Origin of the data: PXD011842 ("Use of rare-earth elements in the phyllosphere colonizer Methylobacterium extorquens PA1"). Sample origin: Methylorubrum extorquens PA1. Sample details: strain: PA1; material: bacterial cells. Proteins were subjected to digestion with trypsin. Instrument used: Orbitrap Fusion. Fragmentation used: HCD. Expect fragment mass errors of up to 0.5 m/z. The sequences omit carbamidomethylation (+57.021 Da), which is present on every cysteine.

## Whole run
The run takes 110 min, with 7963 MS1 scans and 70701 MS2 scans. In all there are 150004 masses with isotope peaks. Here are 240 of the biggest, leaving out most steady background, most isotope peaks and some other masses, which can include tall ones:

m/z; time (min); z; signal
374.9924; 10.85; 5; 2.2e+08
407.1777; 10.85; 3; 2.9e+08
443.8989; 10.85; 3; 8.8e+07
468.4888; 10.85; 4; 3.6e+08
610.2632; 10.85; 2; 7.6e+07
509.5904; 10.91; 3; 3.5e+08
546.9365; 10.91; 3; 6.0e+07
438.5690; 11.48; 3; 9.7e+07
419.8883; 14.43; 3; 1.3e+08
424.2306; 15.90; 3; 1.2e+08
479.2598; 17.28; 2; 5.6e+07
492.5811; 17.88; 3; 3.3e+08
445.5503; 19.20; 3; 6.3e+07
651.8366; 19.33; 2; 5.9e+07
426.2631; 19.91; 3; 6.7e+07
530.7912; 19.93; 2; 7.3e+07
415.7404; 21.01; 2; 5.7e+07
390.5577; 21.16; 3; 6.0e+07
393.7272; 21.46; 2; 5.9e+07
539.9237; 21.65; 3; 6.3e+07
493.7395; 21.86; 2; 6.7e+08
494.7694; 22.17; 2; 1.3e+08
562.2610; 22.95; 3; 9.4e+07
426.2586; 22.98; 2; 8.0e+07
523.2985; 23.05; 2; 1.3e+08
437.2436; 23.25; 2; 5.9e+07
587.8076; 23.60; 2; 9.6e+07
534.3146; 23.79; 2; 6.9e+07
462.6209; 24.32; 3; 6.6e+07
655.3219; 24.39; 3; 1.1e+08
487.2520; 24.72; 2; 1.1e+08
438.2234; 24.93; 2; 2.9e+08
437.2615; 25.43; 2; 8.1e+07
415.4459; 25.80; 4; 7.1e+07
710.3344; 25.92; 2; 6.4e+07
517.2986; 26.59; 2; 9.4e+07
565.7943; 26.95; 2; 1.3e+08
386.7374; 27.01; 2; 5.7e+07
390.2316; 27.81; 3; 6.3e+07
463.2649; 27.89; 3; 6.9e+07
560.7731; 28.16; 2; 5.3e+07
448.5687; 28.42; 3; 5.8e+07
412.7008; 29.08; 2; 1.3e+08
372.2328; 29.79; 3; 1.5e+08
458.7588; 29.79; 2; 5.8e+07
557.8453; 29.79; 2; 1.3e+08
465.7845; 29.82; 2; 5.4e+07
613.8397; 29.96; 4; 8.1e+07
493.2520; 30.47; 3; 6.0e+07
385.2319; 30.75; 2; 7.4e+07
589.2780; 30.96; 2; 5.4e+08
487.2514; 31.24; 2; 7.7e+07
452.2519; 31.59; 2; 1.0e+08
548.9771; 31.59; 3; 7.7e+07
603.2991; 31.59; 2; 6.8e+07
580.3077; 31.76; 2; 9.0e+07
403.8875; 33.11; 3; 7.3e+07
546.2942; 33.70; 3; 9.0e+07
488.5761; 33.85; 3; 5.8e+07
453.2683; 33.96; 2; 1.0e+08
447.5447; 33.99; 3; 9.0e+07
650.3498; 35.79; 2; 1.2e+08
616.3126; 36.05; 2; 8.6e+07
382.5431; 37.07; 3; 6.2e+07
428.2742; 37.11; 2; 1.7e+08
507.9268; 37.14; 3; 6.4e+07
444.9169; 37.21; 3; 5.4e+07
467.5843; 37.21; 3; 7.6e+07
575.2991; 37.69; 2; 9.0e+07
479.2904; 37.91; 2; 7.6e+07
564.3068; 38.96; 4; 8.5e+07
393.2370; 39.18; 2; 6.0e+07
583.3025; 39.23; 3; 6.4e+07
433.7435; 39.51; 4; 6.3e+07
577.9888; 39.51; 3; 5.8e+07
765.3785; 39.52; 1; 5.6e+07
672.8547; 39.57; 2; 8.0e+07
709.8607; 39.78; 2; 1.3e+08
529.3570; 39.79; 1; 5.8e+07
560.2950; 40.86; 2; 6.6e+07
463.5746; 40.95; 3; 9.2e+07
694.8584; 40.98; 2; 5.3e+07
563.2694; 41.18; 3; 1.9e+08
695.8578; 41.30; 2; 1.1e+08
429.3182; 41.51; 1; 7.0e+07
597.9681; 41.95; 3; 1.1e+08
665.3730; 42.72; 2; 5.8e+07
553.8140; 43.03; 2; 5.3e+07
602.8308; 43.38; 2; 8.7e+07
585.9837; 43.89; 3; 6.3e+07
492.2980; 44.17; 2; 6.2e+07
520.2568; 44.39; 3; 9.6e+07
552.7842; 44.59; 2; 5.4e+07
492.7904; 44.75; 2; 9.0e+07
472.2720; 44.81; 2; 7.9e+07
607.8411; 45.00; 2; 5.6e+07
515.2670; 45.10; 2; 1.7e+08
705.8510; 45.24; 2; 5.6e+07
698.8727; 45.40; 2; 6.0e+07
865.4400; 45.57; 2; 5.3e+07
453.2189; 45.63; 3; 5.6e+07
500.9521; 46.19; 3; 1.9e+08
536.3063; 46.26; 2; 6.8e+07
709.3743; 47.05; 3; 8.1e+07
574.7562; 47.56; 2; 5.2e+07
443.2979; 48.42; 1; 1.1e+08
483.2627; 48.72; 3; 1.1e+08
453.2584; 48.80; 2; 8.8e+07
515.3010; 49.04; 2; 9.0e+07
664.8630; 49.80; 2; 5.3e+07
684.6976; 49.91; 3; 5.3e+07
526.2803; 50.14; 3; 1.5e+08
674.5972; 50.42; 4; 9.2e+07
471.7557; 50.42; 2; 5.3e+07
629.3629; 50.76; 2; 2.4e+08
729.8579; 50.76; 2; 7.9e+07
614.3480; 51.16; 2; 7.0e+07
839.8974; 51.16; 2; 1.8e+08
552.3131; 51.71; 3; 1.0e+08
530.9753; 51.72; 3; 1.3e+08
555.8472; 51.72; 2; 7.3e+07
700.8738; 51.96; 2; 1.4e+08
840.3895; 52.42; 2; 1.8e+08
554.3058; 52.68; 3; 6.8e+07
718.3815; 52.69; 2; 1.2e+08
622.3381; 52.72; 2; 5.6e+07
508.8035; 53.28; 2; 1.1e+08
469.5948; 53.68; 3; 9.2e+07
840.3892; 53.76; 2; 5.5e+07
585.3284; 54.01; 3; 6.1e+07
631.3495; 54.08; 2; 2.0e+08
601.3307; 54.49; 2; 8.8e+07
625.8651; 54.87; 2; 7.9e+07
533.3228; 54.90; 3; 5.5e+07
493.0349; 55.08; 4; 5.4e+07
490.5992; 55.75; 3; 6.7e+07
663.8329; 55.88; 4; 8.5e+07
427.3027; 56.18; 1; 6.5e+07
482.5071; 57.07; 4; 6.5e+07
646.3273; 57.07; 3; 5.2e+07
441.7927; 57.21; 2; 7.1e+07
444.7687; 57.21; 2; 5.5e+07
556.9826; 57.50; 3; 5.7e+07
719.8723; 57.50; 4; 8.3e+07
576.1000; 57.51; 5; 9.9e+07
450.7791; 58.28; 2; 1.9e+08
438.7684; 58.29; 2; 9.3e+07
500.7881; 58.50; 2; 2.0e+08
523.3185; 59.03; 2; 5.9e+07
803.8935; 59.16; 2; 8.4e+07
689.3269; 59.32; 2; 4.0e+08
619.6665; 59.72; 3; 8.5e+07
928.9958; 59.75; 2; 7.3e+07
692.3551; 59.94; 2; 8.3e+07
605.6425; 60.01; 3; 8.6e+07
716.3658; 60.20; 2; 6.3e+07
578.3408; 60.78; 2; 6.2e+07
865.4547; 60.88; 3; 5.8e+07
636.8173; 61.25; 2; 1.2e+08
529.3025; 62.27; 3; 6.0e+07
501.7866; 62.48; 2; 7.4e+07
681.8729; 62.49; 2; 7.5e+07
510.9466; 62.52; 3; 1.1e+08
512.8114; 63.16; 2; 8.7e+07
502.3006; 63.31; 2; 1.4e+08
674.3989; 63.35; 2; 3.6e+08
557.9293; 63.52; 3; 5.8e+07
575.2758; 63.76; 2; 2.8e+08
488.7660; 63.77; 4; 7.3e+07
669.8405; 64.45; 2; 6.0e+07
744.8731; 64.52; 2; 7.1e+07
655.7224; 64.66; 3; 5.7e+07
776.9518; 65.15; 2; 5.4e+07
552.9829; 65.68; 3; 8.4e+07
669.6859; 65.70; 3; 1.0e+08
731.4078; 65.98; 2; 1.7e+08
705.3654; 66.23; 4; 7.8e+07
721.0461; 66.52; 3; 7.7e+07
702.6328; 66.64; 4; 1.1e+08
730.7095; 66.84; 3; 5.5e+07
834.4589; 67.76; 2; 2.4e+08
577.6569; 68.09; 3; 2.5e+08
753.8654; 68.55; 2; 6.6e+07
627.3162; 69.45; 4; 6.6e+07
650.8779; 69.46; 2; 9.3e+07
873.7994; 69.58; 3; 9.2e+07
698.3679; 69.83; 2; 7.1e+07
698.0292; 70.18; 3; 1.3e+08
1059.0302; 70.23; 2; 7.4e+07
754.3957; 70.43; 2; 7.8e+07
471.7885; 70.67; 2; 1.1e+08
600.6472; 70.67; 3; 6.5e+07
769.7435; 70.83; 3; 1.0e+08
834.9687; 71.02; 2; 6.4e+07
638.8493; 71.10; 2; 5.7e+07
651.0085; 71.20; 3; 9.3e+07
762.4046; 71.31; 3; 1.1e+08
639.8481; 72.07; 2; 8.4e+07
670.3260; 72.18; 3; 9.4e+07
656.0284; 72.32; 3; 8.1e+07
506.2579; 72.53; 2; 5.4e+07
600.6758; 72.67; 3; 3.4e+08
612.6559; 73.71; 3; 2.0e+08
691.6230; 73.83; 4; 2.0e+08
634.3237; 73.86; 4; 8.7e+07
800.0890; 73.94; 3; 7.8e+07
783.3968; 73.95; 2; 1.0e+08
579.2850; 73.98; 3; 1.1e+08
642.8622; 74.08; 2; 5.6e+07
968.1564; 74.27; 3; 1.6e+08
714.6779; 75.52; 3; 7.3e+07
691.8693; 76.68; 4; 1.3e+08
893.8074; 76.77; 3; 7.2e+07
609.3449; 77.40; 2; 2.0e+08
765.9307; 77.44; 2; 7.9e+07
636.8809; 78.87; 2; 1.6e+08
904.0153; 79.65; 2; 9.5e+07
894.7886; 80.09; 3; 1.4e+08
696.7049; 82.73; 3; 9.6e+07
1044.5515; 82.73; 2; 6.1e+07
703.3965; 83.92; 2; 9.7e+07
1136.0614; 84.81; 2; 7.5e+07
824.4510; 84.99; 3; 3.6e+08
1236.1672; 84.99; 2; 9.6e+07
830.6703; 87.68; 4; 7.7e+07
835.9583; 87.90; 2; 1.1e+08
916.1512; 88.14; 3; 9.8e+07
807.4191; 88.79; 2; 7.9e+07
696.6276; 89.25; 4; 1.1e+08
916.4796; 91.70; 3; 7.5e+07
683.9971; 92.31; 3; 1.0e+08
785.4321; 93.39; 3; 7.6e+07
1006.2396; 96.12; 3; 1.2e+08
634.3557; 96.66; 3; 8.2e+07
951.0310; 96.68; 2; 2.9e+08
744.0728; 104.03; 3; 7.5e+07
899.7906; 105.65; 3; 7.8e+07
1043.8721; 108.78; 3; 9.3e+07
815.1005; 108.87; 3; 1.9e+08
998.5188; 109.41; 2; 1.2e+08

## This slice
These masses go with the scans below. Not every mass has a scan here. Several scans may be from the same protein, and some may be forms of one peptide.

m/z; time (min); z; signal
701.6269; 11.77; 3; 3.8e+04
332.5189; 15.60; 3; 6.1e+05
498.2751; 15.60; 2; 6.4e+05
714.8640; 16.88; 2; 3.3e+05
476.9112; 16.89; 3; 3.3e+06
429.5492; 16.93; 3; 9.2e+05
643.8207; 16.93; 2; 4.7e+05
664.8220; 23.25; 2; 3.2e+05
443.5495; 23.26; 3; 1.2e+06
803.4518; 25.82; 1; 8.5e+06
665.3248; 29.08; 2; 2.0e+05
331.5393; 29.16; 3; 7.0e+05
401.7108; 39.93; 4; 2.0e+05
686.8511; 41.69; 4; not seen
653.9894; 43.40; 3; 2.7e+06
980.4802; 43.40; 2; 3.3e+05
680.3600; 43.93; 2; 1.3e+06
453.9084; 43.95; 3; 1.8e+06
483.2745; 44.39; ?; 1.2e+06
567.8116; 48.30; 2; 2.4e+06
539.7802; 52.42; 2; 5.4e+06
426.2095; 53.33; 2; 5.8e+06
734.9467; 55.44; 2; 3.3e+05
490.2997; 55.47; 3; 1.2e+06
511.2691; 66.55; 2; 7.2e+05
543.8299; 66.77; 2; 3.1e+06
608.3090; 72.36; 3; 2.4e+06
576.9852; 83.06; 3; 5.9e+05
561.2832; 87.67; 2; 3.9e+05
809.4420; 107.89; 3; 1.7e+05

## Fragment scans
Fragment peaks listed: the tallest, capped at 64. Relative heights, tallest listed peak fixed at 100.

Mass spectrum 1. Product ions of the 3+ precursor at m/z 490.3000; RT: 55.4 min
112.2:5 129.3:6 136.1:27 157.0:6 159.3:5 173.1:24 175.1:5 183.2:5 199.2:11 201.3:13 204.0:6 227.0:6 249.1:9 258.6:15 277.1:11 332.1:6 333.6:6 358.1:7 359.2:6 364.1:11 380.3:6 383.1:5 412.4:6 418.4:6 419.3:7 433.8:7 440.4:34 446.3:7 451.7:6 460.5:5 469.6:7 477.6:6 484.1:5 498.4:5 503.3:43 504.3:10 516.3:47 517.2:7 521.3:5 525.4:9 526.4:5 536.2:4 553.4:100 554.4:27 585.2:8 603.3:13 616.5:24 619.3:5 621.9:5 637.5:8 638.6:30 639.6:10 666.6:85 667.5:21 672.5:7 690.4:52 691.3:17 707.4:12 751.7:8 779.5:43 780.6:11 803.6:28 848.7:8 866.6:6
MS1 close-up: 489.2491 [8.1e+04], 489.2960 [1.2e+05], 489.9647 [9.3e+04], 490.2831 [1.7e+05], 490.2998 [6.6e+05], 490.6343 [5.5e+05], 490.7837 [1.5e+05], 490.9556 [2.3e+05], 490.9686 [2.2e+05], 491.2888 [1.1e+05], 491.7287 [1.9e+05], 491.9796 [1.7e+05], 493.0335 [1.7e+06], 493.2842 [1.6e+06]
Peptide matches:
1) RGLILILSSPSGAGK [confident]
Protein: Guanylate kinase (gmk, A0A1S1P5K1, Methylorubrum extorquens)
Fragment ions: y5 = 419.3 | y6 = 516.3 | y6(2+) = 258.6 | y7 = 603.3 | y8 = 690.4 | y9 = 803.6 | b4 = 440.4 | b5 = 553.4 | b6 = 666.6 | b7 = 779.5 | b8 = 866.6 | b8(2+) = 433.8 | b9(2+) = 477.6 | y6-H2O = 498.4 | a4 = 412.4 | a5 = 525.4 | y6 13C = 517.2 | b5 13C = 554.4 | b6 13C = 667.5 | y8 13C = 691.3 | b7 13C = 780.6

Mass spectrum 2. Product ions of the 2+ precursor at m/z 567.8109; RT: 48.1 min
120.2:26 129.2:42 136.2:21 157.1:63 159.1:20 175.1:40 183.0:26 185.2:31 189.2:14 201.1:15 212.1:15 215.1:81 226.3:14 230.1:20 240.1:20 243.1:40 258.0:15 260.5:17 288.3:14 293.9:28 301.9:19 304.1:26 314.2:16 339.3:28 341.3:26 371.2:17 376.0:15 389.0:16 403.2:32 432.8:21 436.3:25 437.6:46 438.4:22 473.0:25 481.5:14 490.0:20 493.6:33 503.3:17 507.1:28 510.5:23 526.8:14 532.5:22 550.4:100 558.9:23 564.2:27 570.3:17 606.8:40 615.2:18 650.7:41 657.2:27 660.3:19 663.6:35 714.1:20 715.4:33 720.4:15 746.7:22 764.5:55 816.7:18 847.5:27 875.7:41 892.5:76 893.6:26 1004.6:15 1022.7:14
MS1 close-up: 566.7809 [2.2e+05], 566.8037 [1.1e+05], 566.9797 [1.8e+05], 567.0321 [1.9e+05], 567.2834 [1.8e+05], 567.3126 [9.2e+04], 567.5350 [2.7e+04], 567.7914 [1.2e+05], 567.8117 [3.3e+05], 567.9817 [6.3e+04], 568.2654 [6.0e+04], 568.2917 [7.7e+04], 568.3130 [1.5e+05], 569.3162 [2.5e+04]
Peptide matches:
1) IEQTIFVER [confident]
Protein: GTPase Era (era, A0A1S1P726, Methylorubrum extorquens)
Fragment ions: y1 = 175.1 | y2 = 304.1 | y3 = 403.2 | y4 = 550.4 | y5 = 663.6 | y6 = 764.5 | y7 = 892.5 | b2 = 243.1 | b3 = 371.2 | y1-H2O = 157.1 | a2 = 215.1 | precursor-H2O(2+) = 558.9 | immonium F = 120.2 | y7 13C = 893.6

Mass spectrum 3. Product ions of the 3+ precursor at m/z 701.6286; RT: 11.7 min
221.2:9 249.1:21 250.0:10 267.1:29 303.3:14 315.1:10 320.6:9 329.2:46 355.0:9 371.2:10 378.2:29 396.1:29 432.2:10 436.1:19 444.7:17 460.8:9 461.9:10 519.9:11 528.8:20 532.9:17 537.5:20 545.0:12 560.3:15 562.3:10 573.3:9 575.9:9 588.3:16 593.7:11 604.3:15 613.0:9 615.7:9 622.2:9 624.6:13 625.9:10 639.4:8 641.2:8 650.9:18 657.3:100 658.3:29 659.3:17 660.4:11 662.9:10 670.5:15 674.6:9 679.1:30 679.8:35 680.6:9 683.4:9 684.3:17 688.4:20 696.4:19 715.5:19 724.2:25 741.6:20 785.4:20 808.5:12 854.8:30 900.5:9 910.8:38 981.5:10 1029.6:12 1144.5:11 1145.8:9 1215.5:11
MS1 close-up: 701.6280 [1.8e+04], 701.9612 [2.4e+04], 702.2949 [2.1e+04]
Peptide matches:
1) EHEPEHEADEDGAPQEQR [confident]
Protein: GTPase Era (era, A0A1S1P726, Methylorubrum extorquens)
Fragment ions: y2 = 303.3 | y3 = 432.2 | y4 = 560.3 | y5 = 657.3 | y5(2+) = 329.2 | y7 = 785.4 | y8 = 900.5 | y9 = 1029.6 | y10 = 1144.5 | y11 = 1215.5 | y13(2+) = 741.6 | b2 = 267.1 | b3 = 396.1 | b5 = 622.2 | b7(2+) = 444.7 | b12(2+) = 688.4 | b13(2+) = 724.2 | b2-H2O = 249.1 | b3-H2O = 378.2 | b5-H2O = 604.3 | b9-H2O(2+) = 528.8 | b11-H2O(2+) = 650.9 | y5 13C = 658.3

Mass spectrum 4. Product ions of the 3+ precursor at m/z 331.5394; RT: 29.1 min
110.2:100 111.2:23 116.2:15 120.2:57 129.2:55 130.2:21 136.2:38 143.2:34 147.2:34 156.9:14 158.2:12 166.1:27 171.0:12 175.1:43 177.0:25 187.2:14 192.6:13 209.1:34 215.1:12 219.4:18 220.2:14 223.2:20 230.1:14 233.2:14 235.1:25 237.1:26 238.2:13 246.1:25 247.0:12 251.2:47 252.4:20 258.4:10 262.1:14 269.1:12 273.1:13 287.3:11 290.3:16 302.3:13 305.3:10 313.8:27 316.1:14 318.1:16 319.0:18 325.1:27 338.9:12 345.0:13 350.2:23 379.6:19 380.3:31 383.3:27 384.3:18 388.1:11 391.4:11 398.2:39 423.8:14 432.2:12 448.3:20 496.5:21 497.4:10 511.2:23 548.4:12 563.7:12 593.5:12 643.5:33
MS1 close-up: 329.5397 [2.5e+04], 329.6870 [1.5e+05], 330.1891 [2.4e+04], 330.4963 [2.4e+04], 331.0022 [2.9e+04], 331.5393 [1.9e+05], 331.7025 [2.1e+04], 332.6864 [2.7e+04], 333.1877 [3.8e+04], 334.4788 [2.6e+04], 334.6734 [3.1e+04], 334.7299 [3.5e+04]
Peptide matches:
1) VHLFLHVK [confident]
Protein: GTPase Era (era, A0A1S1P726, Methylorubrum extorquens)
Fragment ions: y1 = 147.2 | y2 = 246.1 | y3 = 383.3 | y4 = 496.5 | y5 = 643.5 | b2 = 237.1 | b3 = 350.2 | b7(2+) = 423.8 | y1-H2O = 129.2 | a2 = 209.1 | immonium H = 110.2 | immonium F = 120.2

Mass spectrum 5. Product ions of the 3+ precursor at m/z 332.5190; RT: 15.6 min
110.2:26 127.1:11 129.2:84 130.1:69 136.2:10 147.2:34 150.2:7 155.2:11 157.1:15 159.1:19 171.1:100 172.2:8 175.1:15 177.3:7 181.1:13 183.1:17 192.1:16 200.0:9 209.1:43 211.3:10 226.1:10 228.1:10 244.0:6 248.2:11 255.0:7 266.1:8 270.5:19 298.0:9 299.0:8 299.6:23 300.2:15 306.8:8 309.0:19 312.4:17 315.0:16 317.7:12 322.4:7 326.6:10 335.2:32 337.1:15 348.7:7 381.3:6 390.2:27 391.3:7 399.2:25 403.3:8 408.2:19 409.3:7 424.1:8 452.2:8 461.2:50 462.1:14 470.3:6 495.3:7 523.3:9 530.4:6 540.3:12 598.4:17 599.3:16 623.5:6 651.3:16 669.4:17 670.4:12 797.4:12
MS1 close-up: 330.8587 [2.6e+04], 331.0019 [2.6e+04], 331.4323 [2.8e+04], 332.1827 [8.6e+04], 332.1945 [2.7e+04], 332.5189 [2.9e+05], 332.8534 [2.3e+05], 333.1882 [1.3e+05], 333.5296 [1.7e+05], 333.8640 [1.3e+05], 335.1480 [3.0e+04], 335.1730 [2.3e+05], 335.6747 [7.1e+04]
Peptide matches:
1) VVGAAHAGWK [confident]
Protein: Purine nucleoside phosphorylase (BK022_26930, A0A1S1NL50, Methylorubrum extorquens)
Fragment ions: y1 = 147.2 | y3 = 390.2 | y4 = 461.2 | y5 = 598.4 | y6 = 669.4 | y6(2+) = 335.2 | y8 = 797.4 | y8(2+) = 399.2 | y1-H2O = 129.2 | b2-H2O = 181.1 | a2 = 171.1 | a3 = 228.1 | y5(2+) or y9(3+) = 299.6 | immonium H = 110.2 | immonium W = 159.1 | y3 13C = 391.3 | y4 13C = 462.1

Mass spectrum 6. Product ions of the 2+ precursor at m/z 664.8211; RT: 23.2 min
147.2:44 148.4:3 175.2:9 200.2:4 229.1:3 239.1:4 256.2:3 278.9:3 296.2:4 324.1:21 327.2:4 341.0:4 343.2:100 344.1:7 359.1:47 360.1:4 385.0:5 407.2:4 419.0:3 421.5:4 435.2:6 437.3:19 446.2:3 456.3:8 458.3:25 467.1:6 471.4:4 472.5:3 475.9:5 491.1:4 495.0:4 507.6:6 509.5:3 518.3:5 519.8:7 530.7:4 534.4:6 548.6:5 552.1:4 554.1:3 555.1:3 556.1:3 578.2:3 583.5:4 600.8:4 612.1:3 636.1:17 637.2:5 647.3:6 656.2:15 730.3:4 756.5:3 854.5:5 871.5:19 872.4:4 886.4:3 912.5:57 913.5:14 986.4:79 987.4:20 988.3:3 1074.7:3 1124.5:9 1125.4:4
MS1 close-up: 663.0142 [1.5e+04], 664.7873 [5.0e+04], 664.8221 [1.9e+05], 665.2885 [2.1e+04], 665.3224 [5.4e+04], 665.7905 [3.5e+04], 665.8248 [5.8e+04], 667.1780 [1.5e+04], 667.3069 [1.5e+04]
Peptide matches:
1) VRENWADDPAR [confident]
Protein: GTPase Era (era, A0A1S1P726, Methylorubrum extorquens)
Fragment ions: y1 = 175.2 | y3 = 343.2 | y4 = 458.3 | b2 = 256.2 | b6 = 756.5 | b7 = 871.5 | b8 = 986.4 | y2-NH3 = 229.1 | b2-NH3 = 239.1 | b7 13C = 872.4 | b8 13C = 987.4

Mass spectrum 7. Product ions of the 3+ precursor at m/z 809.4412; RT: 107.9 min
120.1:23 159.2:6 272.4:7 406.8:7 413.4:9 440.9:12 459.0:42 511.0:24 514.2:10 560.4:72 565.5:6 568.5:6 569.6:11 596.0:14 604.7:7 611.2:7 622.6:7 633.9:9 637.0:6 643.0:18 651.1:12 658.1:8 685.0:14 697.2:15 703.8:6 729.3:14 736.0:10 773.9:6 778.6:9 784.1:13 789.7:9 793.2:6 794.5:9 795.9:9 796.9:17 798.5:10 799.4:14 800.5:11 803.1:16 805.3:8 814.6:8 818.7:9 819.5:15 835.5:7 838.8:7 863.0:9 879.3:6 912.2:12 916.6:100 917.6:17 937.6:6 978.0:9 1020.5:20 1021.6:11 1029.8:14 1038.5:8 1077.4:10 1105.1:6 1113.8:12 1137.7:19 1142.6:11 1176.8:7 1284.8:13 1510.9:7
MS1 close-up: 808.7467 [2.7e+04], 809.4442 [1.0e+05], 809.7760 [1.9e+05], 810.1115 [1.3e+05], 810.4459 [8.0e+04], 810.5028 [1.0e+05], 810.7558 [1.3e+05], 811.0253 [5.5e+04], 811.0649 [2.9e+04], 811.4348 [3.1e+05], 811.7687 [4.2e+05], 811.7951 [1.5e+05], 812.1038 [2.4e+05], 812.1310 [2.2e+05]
Peptide matches:
1) (pyro)-QRLQDDVVTVFILPPSFAELR [fairly confident]
Protein: Guanylate kinase (gmk, A0A1S1P5K1, Methylorubrum extorquens)
Fragment ions: y7 = 819.5 | y8 = 916.6 | y8(2+) = 459.0 | y9 = 1029.8 | b8 = 937.6 | b9 = 1038.5 | b10 = 1137.7 | b10(2+) = 569.6 | b11 = 1284.8 | b11(2+) = 643.0 | b13 = 1510.9 | y15-H2O(2+) = 835.5 | b9-H2O = 1020.5 | b10-H2O(2+) = 560.4 | b11-H2O(2+) = 633.9 | immonium F = 120.1 | y8 13C = 917.6

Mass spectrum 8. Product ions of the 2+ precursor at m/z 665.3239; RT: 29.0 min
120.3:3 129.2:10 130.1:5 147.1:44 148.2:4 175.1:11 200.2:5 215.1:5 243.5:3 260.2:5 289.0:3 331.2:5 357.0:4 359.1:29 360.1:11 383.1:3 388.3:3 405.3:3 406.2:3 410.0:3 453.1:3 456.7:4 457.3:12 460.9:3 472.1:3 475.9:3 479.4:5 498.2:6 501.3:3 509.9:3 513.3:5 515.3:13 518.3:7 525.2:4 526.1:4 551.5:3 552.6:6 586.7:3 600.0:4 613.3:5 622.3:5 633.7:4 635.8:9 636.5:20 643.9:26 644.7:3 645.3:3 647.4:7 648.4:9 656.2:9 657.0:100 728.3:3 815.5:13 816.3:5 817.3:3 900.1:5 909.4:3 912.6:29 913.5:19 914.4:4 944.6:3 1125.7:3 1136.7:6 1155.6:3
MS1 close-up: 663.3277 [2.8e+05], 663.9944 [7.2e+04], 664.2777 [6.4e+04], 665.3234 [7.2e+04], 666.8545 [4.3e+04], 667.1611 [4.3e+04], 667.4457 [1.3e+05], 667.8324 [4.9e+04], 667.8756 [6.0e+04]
Peptide matches: no peptide assigned

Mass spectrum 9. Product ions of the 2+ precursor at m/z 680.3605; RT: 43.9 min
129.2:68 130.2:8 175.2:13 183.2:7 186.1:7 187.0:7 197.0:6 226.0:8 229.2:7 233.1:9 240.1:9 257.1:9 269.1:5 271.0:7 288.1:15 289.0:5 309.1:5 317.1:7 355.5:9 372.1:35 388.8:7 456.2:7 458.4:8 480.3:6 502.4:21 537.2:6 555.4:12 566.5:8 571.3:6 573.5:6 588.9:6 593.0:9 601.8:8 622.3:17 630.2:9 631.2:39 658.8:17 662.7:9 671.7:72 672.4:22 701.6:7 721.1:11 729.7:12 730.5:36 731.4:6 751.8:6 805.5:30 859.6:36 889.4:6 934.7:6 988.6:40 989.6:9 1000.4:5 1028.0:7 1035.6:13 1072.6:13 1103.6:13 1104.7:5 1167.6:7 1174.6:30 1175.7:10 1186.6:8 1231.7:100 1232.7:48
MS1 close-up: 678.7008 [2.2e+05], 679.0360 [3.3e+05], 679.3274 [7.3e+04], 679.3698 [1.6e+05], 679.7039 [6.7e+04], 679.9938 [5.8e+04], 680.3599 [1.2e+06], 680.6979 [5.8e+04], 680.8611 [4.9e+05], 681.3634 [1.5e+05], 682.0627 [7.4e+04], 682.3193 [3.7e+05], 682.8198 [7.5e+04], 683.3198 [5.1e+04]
Peptide matches:
1) KGADEEVETILR [confident]
Protein: GTPase Era (era, A0A1S1P726, Methylorubrum extorquens)
Fragment ions: y1 = 175.2 | y4 = 502.4 | y5 = 631.2 | y6 = 730.5 | y7 = 859.6 | y8 = 988.6 | y9 = 1103.6 | y10 = 1174.6 | y11 = 1231.7 | b2 = 186.1 | b3 = 257.1 | b4 = 372.1 | b6 = 630.2 | b9(2+) = 480.3 | b10 = 1072.6 | b3-NH3 = 240.1 | b11-H2O = 1167.6 | a3 = 229.2 | precursor-H2O(2+) = 671.7 | y6 13C = 731.4 | y8 13C = 989.6 | y9 13C = 1104.7 | y10 13C = 1175.7 | y11 13C = 1232.7

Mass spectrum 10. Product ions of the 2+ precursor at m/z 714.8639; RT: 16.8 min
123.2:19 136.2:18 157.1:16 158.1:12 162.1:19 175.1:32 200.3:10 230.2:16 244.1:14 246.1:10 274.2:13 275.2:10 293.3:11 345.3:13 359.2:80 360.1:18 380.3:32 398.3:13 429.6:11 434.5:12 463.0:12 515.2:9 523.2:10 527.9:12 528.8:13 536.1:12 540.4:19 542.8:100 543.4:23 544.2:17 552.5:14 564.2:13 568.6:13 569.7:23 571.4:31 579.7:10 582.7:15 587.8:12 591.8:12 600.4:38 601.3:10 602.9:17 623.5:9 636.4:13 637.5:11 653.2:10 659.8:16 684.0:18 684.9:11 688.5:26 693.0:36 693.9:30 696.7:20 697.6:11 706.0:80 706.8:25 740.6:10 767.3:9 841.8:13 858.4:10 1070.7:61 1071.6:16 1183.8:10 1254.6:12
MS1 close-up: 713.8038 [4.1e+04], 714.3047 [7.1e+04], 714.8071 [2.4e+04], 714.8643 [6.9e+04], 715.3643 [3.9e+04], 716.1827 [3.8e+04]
Peptide matches:
1) TQDATQGRPDIAR [confident]
Protein: Guanylate kinase (gmk, A0A1S1P5K1, Methylorubrum extorquens)
Fragment ions: y1 = 175.1 | y2 = 246.1 | y3 = 359.2 | y5 = 571.4 | y10(2+) = 542.8 | y11(2+) = 600.4 | b2 = 230.2 | b3 = 345.3 | b8 = 858.4 | b10 = 1070.7 | b11 = 1183.8 | b12 = 1254.6 | y1-H2O = 157.1 | b4-H2O = 398.3 | precursor-H2O(2+) = 706.0 | y3 13C = 360.1 | b10 13C = 1071.6

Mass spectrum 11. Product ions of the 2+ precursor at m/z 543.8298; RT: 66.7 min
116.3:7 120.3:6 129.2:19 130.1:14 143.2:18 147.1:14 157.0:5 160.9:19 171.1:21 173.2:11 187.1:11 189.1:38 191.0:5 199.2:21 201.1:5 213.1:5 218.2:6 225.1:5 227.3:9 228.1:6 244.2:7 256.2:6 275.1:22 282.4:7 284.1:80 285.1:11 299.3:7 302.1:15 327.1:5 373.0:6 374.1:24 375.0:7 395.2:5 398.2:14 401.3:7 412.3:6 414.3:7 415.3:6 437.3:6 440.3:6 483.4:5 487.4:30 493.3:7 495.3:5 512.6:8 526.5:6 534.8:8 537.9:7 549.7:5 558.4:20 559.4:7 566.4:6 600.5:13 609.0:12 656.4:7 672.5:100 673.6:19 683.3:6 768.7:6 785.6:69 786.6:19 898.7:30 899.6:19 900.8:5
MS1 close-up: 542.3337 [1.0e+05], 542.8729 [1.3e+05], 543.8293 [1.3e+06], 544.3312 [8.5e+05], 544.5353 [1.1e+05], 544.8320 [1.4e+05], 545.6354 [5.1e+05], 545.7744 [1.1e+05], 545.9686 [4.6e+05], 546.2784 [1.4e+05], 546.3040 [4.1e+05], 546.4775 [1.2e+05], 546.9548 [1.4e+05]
Peptide matches:
1) STLLNALVGAK [confident]
Protein: GTPase Era (era, A0A1S1P726, Methylorubrum extorquens)
Fragment ions: y1 = 147.1 | y2 = 218.2 | y3 = 275.1 | y4 = 374.1 | y5 = 487.4 | y6 = 558.4 | y7 = 672.5 | y8 = 785.6 | y9 = 898.7 | b2 = 189.1 | b3 = 302.1 | b6 = 600.5 | y1-H2O = 129.2 | y2-NH3 = 201.1 | b2-H2O = 171.1 | b3-H2O = 284.1 | precursor-H2O(2+) = 534.8 | y4 13C = 375.0 | y6 13C = 559.4 | y7 13C = 673.6 | y8 13C = 786.6 | y9 13C = 899.6

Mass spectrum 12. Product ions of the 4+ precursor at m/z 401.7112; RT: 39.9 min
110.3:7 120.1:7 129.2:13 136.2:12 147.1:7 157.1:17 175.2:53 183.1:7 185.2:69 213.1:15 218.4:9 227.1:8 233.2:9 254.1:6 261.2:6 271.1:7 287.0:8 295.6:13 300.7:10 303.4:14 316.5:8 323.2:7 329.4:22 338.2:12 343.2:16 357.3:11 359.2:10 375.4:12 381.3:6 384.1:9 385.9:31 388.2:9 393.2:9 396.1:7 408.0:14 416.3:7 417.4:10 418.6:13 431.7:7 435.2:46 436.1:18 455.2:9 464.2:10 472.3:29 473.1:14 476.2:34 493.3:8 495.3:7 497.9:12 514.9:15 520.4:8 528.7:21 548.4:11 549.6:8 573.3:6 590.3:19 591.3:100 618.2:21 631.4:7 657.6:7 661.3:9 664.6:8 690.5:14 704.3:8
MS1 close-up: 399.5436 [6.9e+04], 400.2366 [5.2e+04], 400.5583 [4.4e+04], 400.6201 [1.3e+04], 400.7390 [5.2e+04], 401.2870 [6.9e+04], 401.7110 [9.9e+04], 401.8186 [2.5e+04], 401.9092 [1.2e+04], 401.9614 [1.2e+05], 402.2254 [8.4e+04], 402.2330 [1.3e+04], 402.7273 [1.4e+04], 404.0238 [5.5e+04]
Peptide matches:
1) IYDRLHEELPYR [confident]
Protein: GTPase Era (era, A0A1S1P726, Methylorubrum extorquens)
Fragment ions: y1 = 175.2 | y2 = 338.2 | y3 = 435.2 | y7(2+) = 472.3 | y10(2+) = 664.6 | b5 = 661.3 | y1-H2O = 157.1 | b8(2+) or y8(2+) = 528.7 | y4 or b4 = 548.4 | immonium Y = 136.2 | y3 13C = 436.1

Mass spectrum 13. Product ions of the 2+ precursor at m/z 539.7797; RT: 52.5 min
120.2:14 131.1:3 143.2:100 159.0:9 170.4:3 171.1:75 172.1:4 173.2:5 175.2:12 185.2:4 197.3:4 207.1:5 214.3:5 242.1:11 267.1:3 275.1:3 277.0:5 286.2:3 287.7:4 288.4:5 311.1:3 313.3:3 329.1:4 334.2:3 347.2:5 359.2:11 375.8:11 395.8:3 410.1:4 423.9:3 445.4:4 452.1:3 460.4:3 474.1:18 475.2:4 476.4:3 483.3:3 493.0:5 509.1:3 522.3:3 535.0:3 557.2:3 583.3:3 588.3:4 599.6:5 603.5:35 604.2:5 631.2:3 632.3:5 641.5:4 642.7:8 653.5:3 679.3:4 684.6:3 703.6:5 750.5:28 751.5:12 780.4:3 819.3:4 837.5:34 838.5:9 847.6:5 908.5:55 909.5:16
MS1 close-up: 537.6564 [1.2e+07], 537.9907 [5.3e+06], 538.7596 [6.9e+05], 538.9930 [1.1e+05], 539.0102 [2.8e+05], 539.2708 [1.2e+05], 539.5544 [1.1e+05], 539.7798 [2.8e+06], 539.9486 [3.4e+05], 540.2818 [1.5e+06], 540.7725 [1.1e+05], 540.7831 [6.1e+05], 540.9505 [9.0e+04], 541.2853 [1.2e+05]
Peptide matches:
1) AVASFEDALR [confident]
Protein: Glutathione S-transferase (BK022_20680, A0A1S1P5N8, Methylorubrum extorquens)
Fragment ions: y1 = 175.2 | y2 = 288.4 | y3 = 359.2 | y4 = 474.1 | y5 = 603.5 | y6 = 750.5 | y6(2+) = 375.8 | y7 = 837.5 | y8 = 908.5 | b2 = 171.1 | b3 = 242.1 | b4-H2O = 311.1 | a2 = 143.2 | a3 = 214.3 | immonium F = 120.2 | y4 13C = 475.2 | y6 13C = 751.5 | y7 13C = 838.5 | y8 13C = 909.5

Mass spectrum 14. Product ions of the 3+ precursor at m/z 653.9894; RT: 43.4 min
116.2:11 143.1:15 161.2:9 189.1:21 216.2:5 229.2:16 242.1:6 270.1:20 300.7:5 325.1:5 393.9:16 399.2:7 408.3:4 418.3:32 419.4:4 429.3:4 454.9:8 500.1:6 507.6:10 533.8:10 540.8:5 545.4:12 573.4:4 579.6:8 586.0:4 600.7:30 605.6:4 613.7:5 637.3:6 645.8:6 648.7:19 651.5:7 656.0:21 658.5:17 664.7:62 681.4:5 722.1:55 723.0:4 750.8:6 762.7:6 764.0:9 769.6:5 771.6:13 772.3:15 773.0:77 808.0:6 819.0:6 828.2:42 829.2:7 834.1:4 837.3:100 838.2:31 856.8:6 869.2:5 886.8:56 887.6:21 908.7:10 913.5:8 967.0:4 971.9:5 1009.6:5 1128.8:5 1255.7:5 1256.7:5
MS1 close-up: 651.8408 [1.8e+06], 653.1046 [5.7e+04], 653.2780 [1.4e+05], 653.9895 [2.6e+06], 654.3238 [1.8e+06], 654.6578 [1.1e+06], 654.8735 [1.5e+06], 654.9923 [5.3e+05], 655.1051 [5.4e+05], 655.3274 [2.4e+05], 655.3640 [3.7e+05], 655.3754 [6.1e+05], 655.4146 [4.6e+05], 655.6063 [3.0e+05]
Peptide matches:
1) STVETDQWQVRPDGSVR [confident]
Protein: GTPase Era (era, A0A1S1P726, Methylorubrum extorquens)
Fragment ions: y4 = 418.3 | y7(2+) = 393.9 | y9(2+) = 507.6 | y10(2+) = 600.7 | y11(2+) = 664.7 | y12(2+) = 722.1 | y14(2+) = 837.3 | y15(2+) = 886.8 | b2 = 189.1 | b3-H2O = 270.1 | b4-H2O = 399.2 | a2 = 161.2 | y13(2+) or b13(2+) = 772.3 | y4 13C = 419.4

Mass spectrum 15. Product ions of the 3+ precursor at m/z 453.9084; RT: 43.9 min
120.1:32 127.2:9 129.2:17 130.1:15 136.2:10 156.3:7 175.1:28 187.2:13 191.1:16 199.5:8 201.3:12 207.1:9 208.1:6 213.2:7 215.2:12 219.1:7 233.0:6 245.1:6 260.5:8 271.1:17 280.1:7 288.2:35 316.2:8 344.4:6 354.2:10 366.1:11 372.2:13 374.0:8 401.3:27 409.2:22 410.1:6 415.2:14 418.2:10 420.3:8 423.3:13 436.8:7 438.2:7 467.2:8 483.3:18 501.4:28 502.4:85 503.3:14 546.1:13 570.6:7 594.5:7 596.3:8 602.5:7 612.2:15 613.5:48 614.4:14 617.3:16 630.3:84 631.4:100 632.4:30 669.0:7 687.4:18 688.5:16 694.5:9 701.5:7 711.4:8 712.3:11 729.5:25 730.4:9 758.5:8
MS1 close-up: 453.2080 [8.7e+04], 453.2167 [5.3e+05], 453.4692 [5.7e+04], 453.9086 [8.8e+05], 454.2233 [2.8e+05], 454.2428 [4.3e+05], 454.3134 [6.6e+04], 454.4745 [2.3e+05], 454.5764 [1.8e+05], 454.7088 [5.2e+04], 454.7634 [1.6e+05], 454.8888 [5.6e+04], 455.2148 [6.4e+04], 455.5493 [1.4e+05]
The same neutral mass as scan 9, in a different charge state and at about the same time. The peaks in common include scan 9's b4, b6, y1, y4 and y5.
Peptide matches:
1) KGADEEVETILR [confident]
Protein: GTPase Era (era, A0A1S1P726, Methylorubrum extorquens)
Fragment ions: y1 = 175.1 | y2 = 288.2 | y3 = 401.3 | y3(2+) = 201.3 | y4 = 502.4 | y5 = 631.4 | y6(2+) = 366.1 | b3(2+) = 129.2 | b4 = 372.2 | b5 = 501.4 | b6 = 630.3 | b7 = 729.5 | b4-H2O = 354.2 | b5-H2O = 483.3 | b7-H2O = 711.4 | y4 13C = 503.3 | y5 13C = 632.4

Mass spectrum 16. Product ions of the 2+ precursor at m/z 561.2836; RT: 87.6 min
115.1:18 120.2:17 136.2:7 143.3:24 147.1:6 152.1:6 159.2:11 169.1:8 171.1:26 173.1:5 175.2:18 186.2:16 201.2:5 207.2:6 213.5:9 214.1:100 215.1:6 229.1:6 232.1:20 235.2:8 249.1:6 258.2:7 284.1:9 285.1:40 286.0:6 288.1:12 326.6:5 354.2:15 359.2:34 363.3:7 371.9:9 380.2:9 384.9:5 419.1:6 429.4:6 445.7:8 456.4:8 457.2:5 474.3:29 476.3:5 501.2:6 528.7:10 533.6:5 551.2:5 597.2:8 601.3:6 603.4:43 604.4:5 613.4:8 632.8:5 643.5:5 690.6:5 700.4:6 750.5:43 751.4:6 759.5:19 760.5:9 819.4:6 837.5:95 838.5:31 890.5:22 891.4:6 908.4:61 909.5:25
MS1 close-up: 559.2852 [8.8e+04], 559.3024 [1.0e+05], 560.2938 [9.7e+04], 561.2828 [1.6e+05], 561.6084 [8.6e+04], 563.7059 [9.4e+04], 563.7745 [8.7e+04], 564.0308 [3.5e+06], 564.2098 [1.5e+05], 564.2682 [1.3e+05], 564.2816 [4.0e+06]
Relative to scan 13, this peptide measures about 43.01 Da heavier. Shared peaks include that scan's y1, y2, y3, y4, y5, y6, y7 and y8. Moved by the same mass: scan 13's b2 to 214.1, b3 to 285.1.
Peptide matches:
1) (carb)-AVASFEDALR [fairly confident]
Protein: Glutathione S-transferase (BK022_20680, A0A1S1P5N8, Methylorubrum extorquens)
Fragment ions: y1 = 175.2 | y2 = 288.1 | y3 = 359.2 | y4 = 474.3 | y5 = 603.4 | y6 = 750.5 | y7 = 837.5 | y8 = 908.4 | b1 = 115.1 | b2 = 214.1 | b3 = 285.1 | y4-H2O = 456.4 | y7-H2O = 819.4 | y8-H2O = 890.5 | b4-H2O = 354.2 | b5-H2O = 501.2 | a2 = 186.2 | immonium F = 120.2 | y5 13C = 604.4 | y6 13C = 751.4 | y7 13C = 838.5 | y8 13C = 909.5

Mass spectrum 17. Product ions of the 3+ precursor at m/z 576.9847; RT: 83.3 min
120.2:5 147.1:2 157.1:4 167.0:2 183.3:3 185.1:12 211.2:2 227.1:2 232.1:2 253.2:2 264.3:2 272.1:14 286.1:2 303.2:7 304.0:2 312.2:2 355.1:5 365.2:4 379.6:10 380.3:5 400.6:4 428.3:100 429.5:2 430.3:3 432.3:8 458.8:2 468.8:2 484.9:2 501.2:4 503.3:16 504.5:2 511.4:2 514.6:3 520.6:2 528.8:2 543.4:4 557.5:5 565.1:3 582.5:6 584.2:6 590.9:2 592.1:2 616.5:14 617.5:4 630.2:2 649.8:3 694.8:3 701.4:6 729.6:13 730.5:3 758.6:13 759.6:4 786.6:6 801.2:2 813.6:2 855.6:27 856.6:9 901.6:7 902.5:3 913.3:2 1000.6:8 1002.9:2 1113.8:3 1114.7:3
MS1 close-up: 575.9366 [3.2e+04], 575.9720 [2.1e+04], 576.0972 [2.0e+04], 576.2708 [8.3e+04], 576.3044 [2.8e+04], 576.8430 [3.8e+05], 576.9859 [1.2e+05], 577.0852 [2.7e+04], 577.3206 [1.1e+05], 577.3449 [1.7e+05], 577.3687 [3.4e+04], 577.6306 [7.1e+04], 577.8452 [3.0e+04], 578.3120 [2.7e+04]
Peptide matches:
1) RTGLPGFVDGLLAEAGR [confident]
Protein: Guanylate kinase (gmk, A0A1S1P5K1, Methylorubrum extorquens)
Fragment ions: y2 = 232.1 | y3 = 303.2 | y4 = 432.3 | y5 = 503.3 | y6 = 616.5 | y7 = 729.6 | y8 = 786.6 | y9 = 901.6 | b4 = 428.3 | b6 = 582.5 | b11 = 1113.8 | b11(2+) = 557.5 | immonium F = 120.2 | b4 13C = 429.5 | y5 13C = 504.5 | y6 13C = 617.5 | y7 13C = 730.5 | y9 13C = 902.5

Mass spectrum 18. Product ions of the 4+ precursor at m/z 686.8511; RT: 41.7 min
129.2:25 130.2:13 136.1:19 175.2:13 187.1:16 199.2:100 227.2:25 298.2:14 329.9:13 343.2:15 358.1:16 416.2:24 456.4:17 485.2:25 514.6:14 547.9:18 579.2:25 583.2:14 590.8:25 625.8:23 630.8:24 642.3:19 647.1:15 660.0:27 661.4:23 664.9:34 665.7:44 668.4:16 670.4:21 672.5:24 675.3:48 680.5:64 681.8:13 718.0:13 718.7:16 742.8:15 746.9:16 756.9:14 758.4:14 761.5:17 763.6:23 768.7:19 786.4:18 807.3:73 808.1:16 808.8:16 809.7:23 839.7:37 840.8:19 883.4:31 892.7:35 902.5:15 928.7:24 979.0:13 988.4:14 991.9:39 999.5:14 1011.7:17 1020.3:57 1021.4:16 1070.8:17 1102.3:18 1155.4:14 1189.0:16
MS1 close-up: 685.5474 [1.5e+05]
Peptide matches: unknown

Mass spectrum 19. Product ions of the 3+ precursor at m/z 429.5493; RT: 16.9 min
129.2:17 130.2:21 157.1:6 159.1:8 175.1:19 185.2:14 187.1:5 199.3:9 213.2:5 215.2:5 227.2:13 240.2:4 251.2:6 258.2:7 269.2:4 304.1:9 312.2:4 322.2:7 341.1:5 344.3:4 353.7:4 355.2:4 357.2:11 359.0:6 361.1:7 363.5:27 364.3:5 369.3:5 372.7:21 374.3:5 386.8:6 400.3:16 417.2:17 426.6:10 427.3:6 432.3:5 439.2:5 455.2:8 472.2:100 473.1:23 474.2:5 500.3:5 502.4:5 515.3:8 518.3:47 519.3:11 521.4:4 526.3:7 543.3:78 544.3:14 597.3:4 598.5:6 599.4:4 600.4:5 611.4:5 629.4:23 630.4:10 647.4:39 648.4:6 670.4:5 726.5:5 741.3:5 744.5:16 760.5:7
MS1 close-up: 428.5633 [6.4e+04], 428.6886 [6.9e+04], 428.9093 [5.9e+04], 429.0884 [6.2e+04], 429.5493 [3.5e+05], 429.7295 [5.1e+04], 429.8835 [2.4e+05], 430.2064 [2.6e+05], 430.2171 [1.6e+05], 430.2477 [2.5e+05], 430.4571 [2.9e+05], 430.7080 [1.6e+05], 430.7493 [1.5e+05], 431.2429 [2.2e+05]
Peptide matches:
1) RAEDAPETIER [confident]
Protein: Guanylate kinase (gmk, A0A1S1P5K1, Methylorubrum extorquens)
Fragment ions: y1 = 175.1 | y2 = 304.1 | y3 = 417.2 | y4 = 518.3 | y5 = 647.4 | y6 = 744.5 | y6(2+) = 372.7 | b3 = 357.2 | b4 = 472.2 | b5 = 543.3 | y1-H2O = 157.1 | b4 13C = 473.1 | y4 13C = 519.3 | b5 13C = 544.3 | y5 13C = 648.4

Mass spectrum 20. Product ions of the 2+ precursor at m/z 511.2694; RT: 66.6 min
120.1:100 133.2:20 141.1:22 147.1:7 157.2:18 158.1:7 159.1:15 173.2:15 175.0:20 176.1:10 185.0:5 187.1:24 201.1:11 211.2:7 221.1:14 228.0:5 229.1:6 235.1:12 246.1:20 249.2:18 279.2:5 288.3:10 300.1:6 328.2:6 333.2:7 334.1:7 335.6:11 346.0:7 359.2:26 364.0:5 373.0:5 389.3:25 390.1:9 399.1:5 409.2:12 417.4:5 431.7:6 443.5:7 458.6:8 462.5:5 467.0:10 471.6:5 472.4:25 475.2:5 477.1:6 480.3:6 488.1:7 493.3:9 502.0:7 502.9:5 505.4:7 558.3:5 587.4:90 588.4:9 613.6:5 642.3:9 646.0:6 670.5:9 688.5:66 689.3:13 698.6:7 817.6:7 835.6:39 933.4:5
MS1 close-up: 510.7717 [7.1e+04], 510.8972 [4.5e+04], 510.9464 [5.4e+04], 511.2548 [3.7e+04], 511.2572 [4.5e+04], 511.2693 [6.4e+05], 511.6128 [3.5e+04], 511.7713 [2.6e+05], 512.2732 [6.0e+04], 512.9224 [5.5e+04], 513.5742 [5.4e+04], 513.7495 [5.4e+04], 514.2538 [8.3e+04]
Peptide matches:
1) ADFTDLIAR [confident]
Protein: Uncharacterized protein (BK022_23405, A0A1S1P1B8, Methylorubrum extorquens)
Fragment ions: y1 = 175.0 | y2 = 246.1 | y3 = 359.2 | y4 = 472.4 | y5 = 587.4 | y6 = 688.5 | y7 = 835.6 | b2 = 187.1 | y1-H2O = 157.2 | y2-NH3 = 229.1 | y6-H2O = 670.5 | y7-H2O = 817.6 | y8-H2O(2+) = 467.0 | a2 = 159.1 | immonium F = 120.1 | y5 13C = 588.4

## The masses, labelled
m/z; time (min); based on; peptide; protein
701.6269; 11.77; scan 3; EHEPEHEADEDGAPQEQR; era
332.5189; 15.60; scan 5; VVGAAHAGWK; Purine nucleoside phosphorylase (A0A1S1NL50)
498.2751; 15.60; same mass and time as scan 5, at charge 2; VVGAAHAGWK; Purine nucleoside phosphorylase (A0A1S1NL50)
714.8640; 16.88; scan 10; TQDATQGRPDIAR; gmk
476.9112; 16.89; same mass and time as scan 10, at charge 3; TQDATQGRPDIAR; gmk
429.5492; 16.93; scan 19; RAEDAPETIER; gmk
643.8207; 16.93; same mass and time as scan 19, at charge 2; RAEDAPETIER; gmk
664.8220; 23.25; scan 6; VRENWADDPAR; era
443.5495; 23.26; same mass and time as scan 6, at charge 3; VRENWADDPAR; era
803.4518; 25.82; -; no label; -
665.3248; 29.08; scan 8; no label; -
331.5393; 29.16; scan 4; VHLFLHVK; era
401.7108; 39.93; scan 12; IYDRLHEELPYR; era
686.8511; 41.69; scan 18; no label; -
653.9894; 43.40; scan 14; STVETDQWQVRPDGSVR; era
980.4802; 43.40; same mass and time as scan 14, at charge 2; STVETDQWQVRPDGSVR; era
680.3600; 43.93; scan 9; KGADEEVETILR; era
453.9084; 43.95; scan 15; KGADEEVETILR; era
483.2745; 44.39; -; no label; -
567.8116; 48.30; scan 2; IEQTIFVER; era
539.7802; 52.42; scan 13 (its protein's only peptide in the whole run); AVASFEDALR; Glutathione S-transferase (A0A1S1P5N8) (rests on one peptide)
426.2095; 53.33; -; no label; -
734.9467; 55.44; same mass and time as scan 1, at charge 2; RGLILILSSPSGAGK; gmk
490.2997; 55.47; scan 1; RGLILILSSPSGAGK; gmk
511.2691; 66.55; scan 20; ADFTDLIAR; Uncharacterized protein (A0A1S1P1B8)
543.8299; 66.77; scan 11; STLLNALVGAK; era
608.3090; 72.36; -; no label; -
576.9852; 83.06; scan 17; RTGLPGFVDGLLAEAGR; gmk
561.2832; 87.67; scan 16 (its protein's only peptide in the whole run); (carb)-AVASFEDALR; Glutathione S-transferase (A0A1S1P5N8) (rests on one peptide)
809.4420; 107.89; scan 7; (pyro)-QRLQDDVVTVFILPPSFAELR; gmk

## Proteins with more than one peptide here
- Scans 1, 7, 10, 17 and 19: 5 peptides of Guanylate kinase (gmk, A0A1S1P5K1, Methylorubrum extorquens). These scans cover residues 2-29, 124-144, 150-160 and 205-221 of its 223 residues.
- Scans 2, 3, 4, 6, 9, 11, 12, 14 and 15: 8 peptides of GTPase Era (era, A0A1S1P726, Methylorubrum extorquens). These scans cover residues 3-20, 47-57, 124-135, 226-263 and 297-315 of its 326 residues.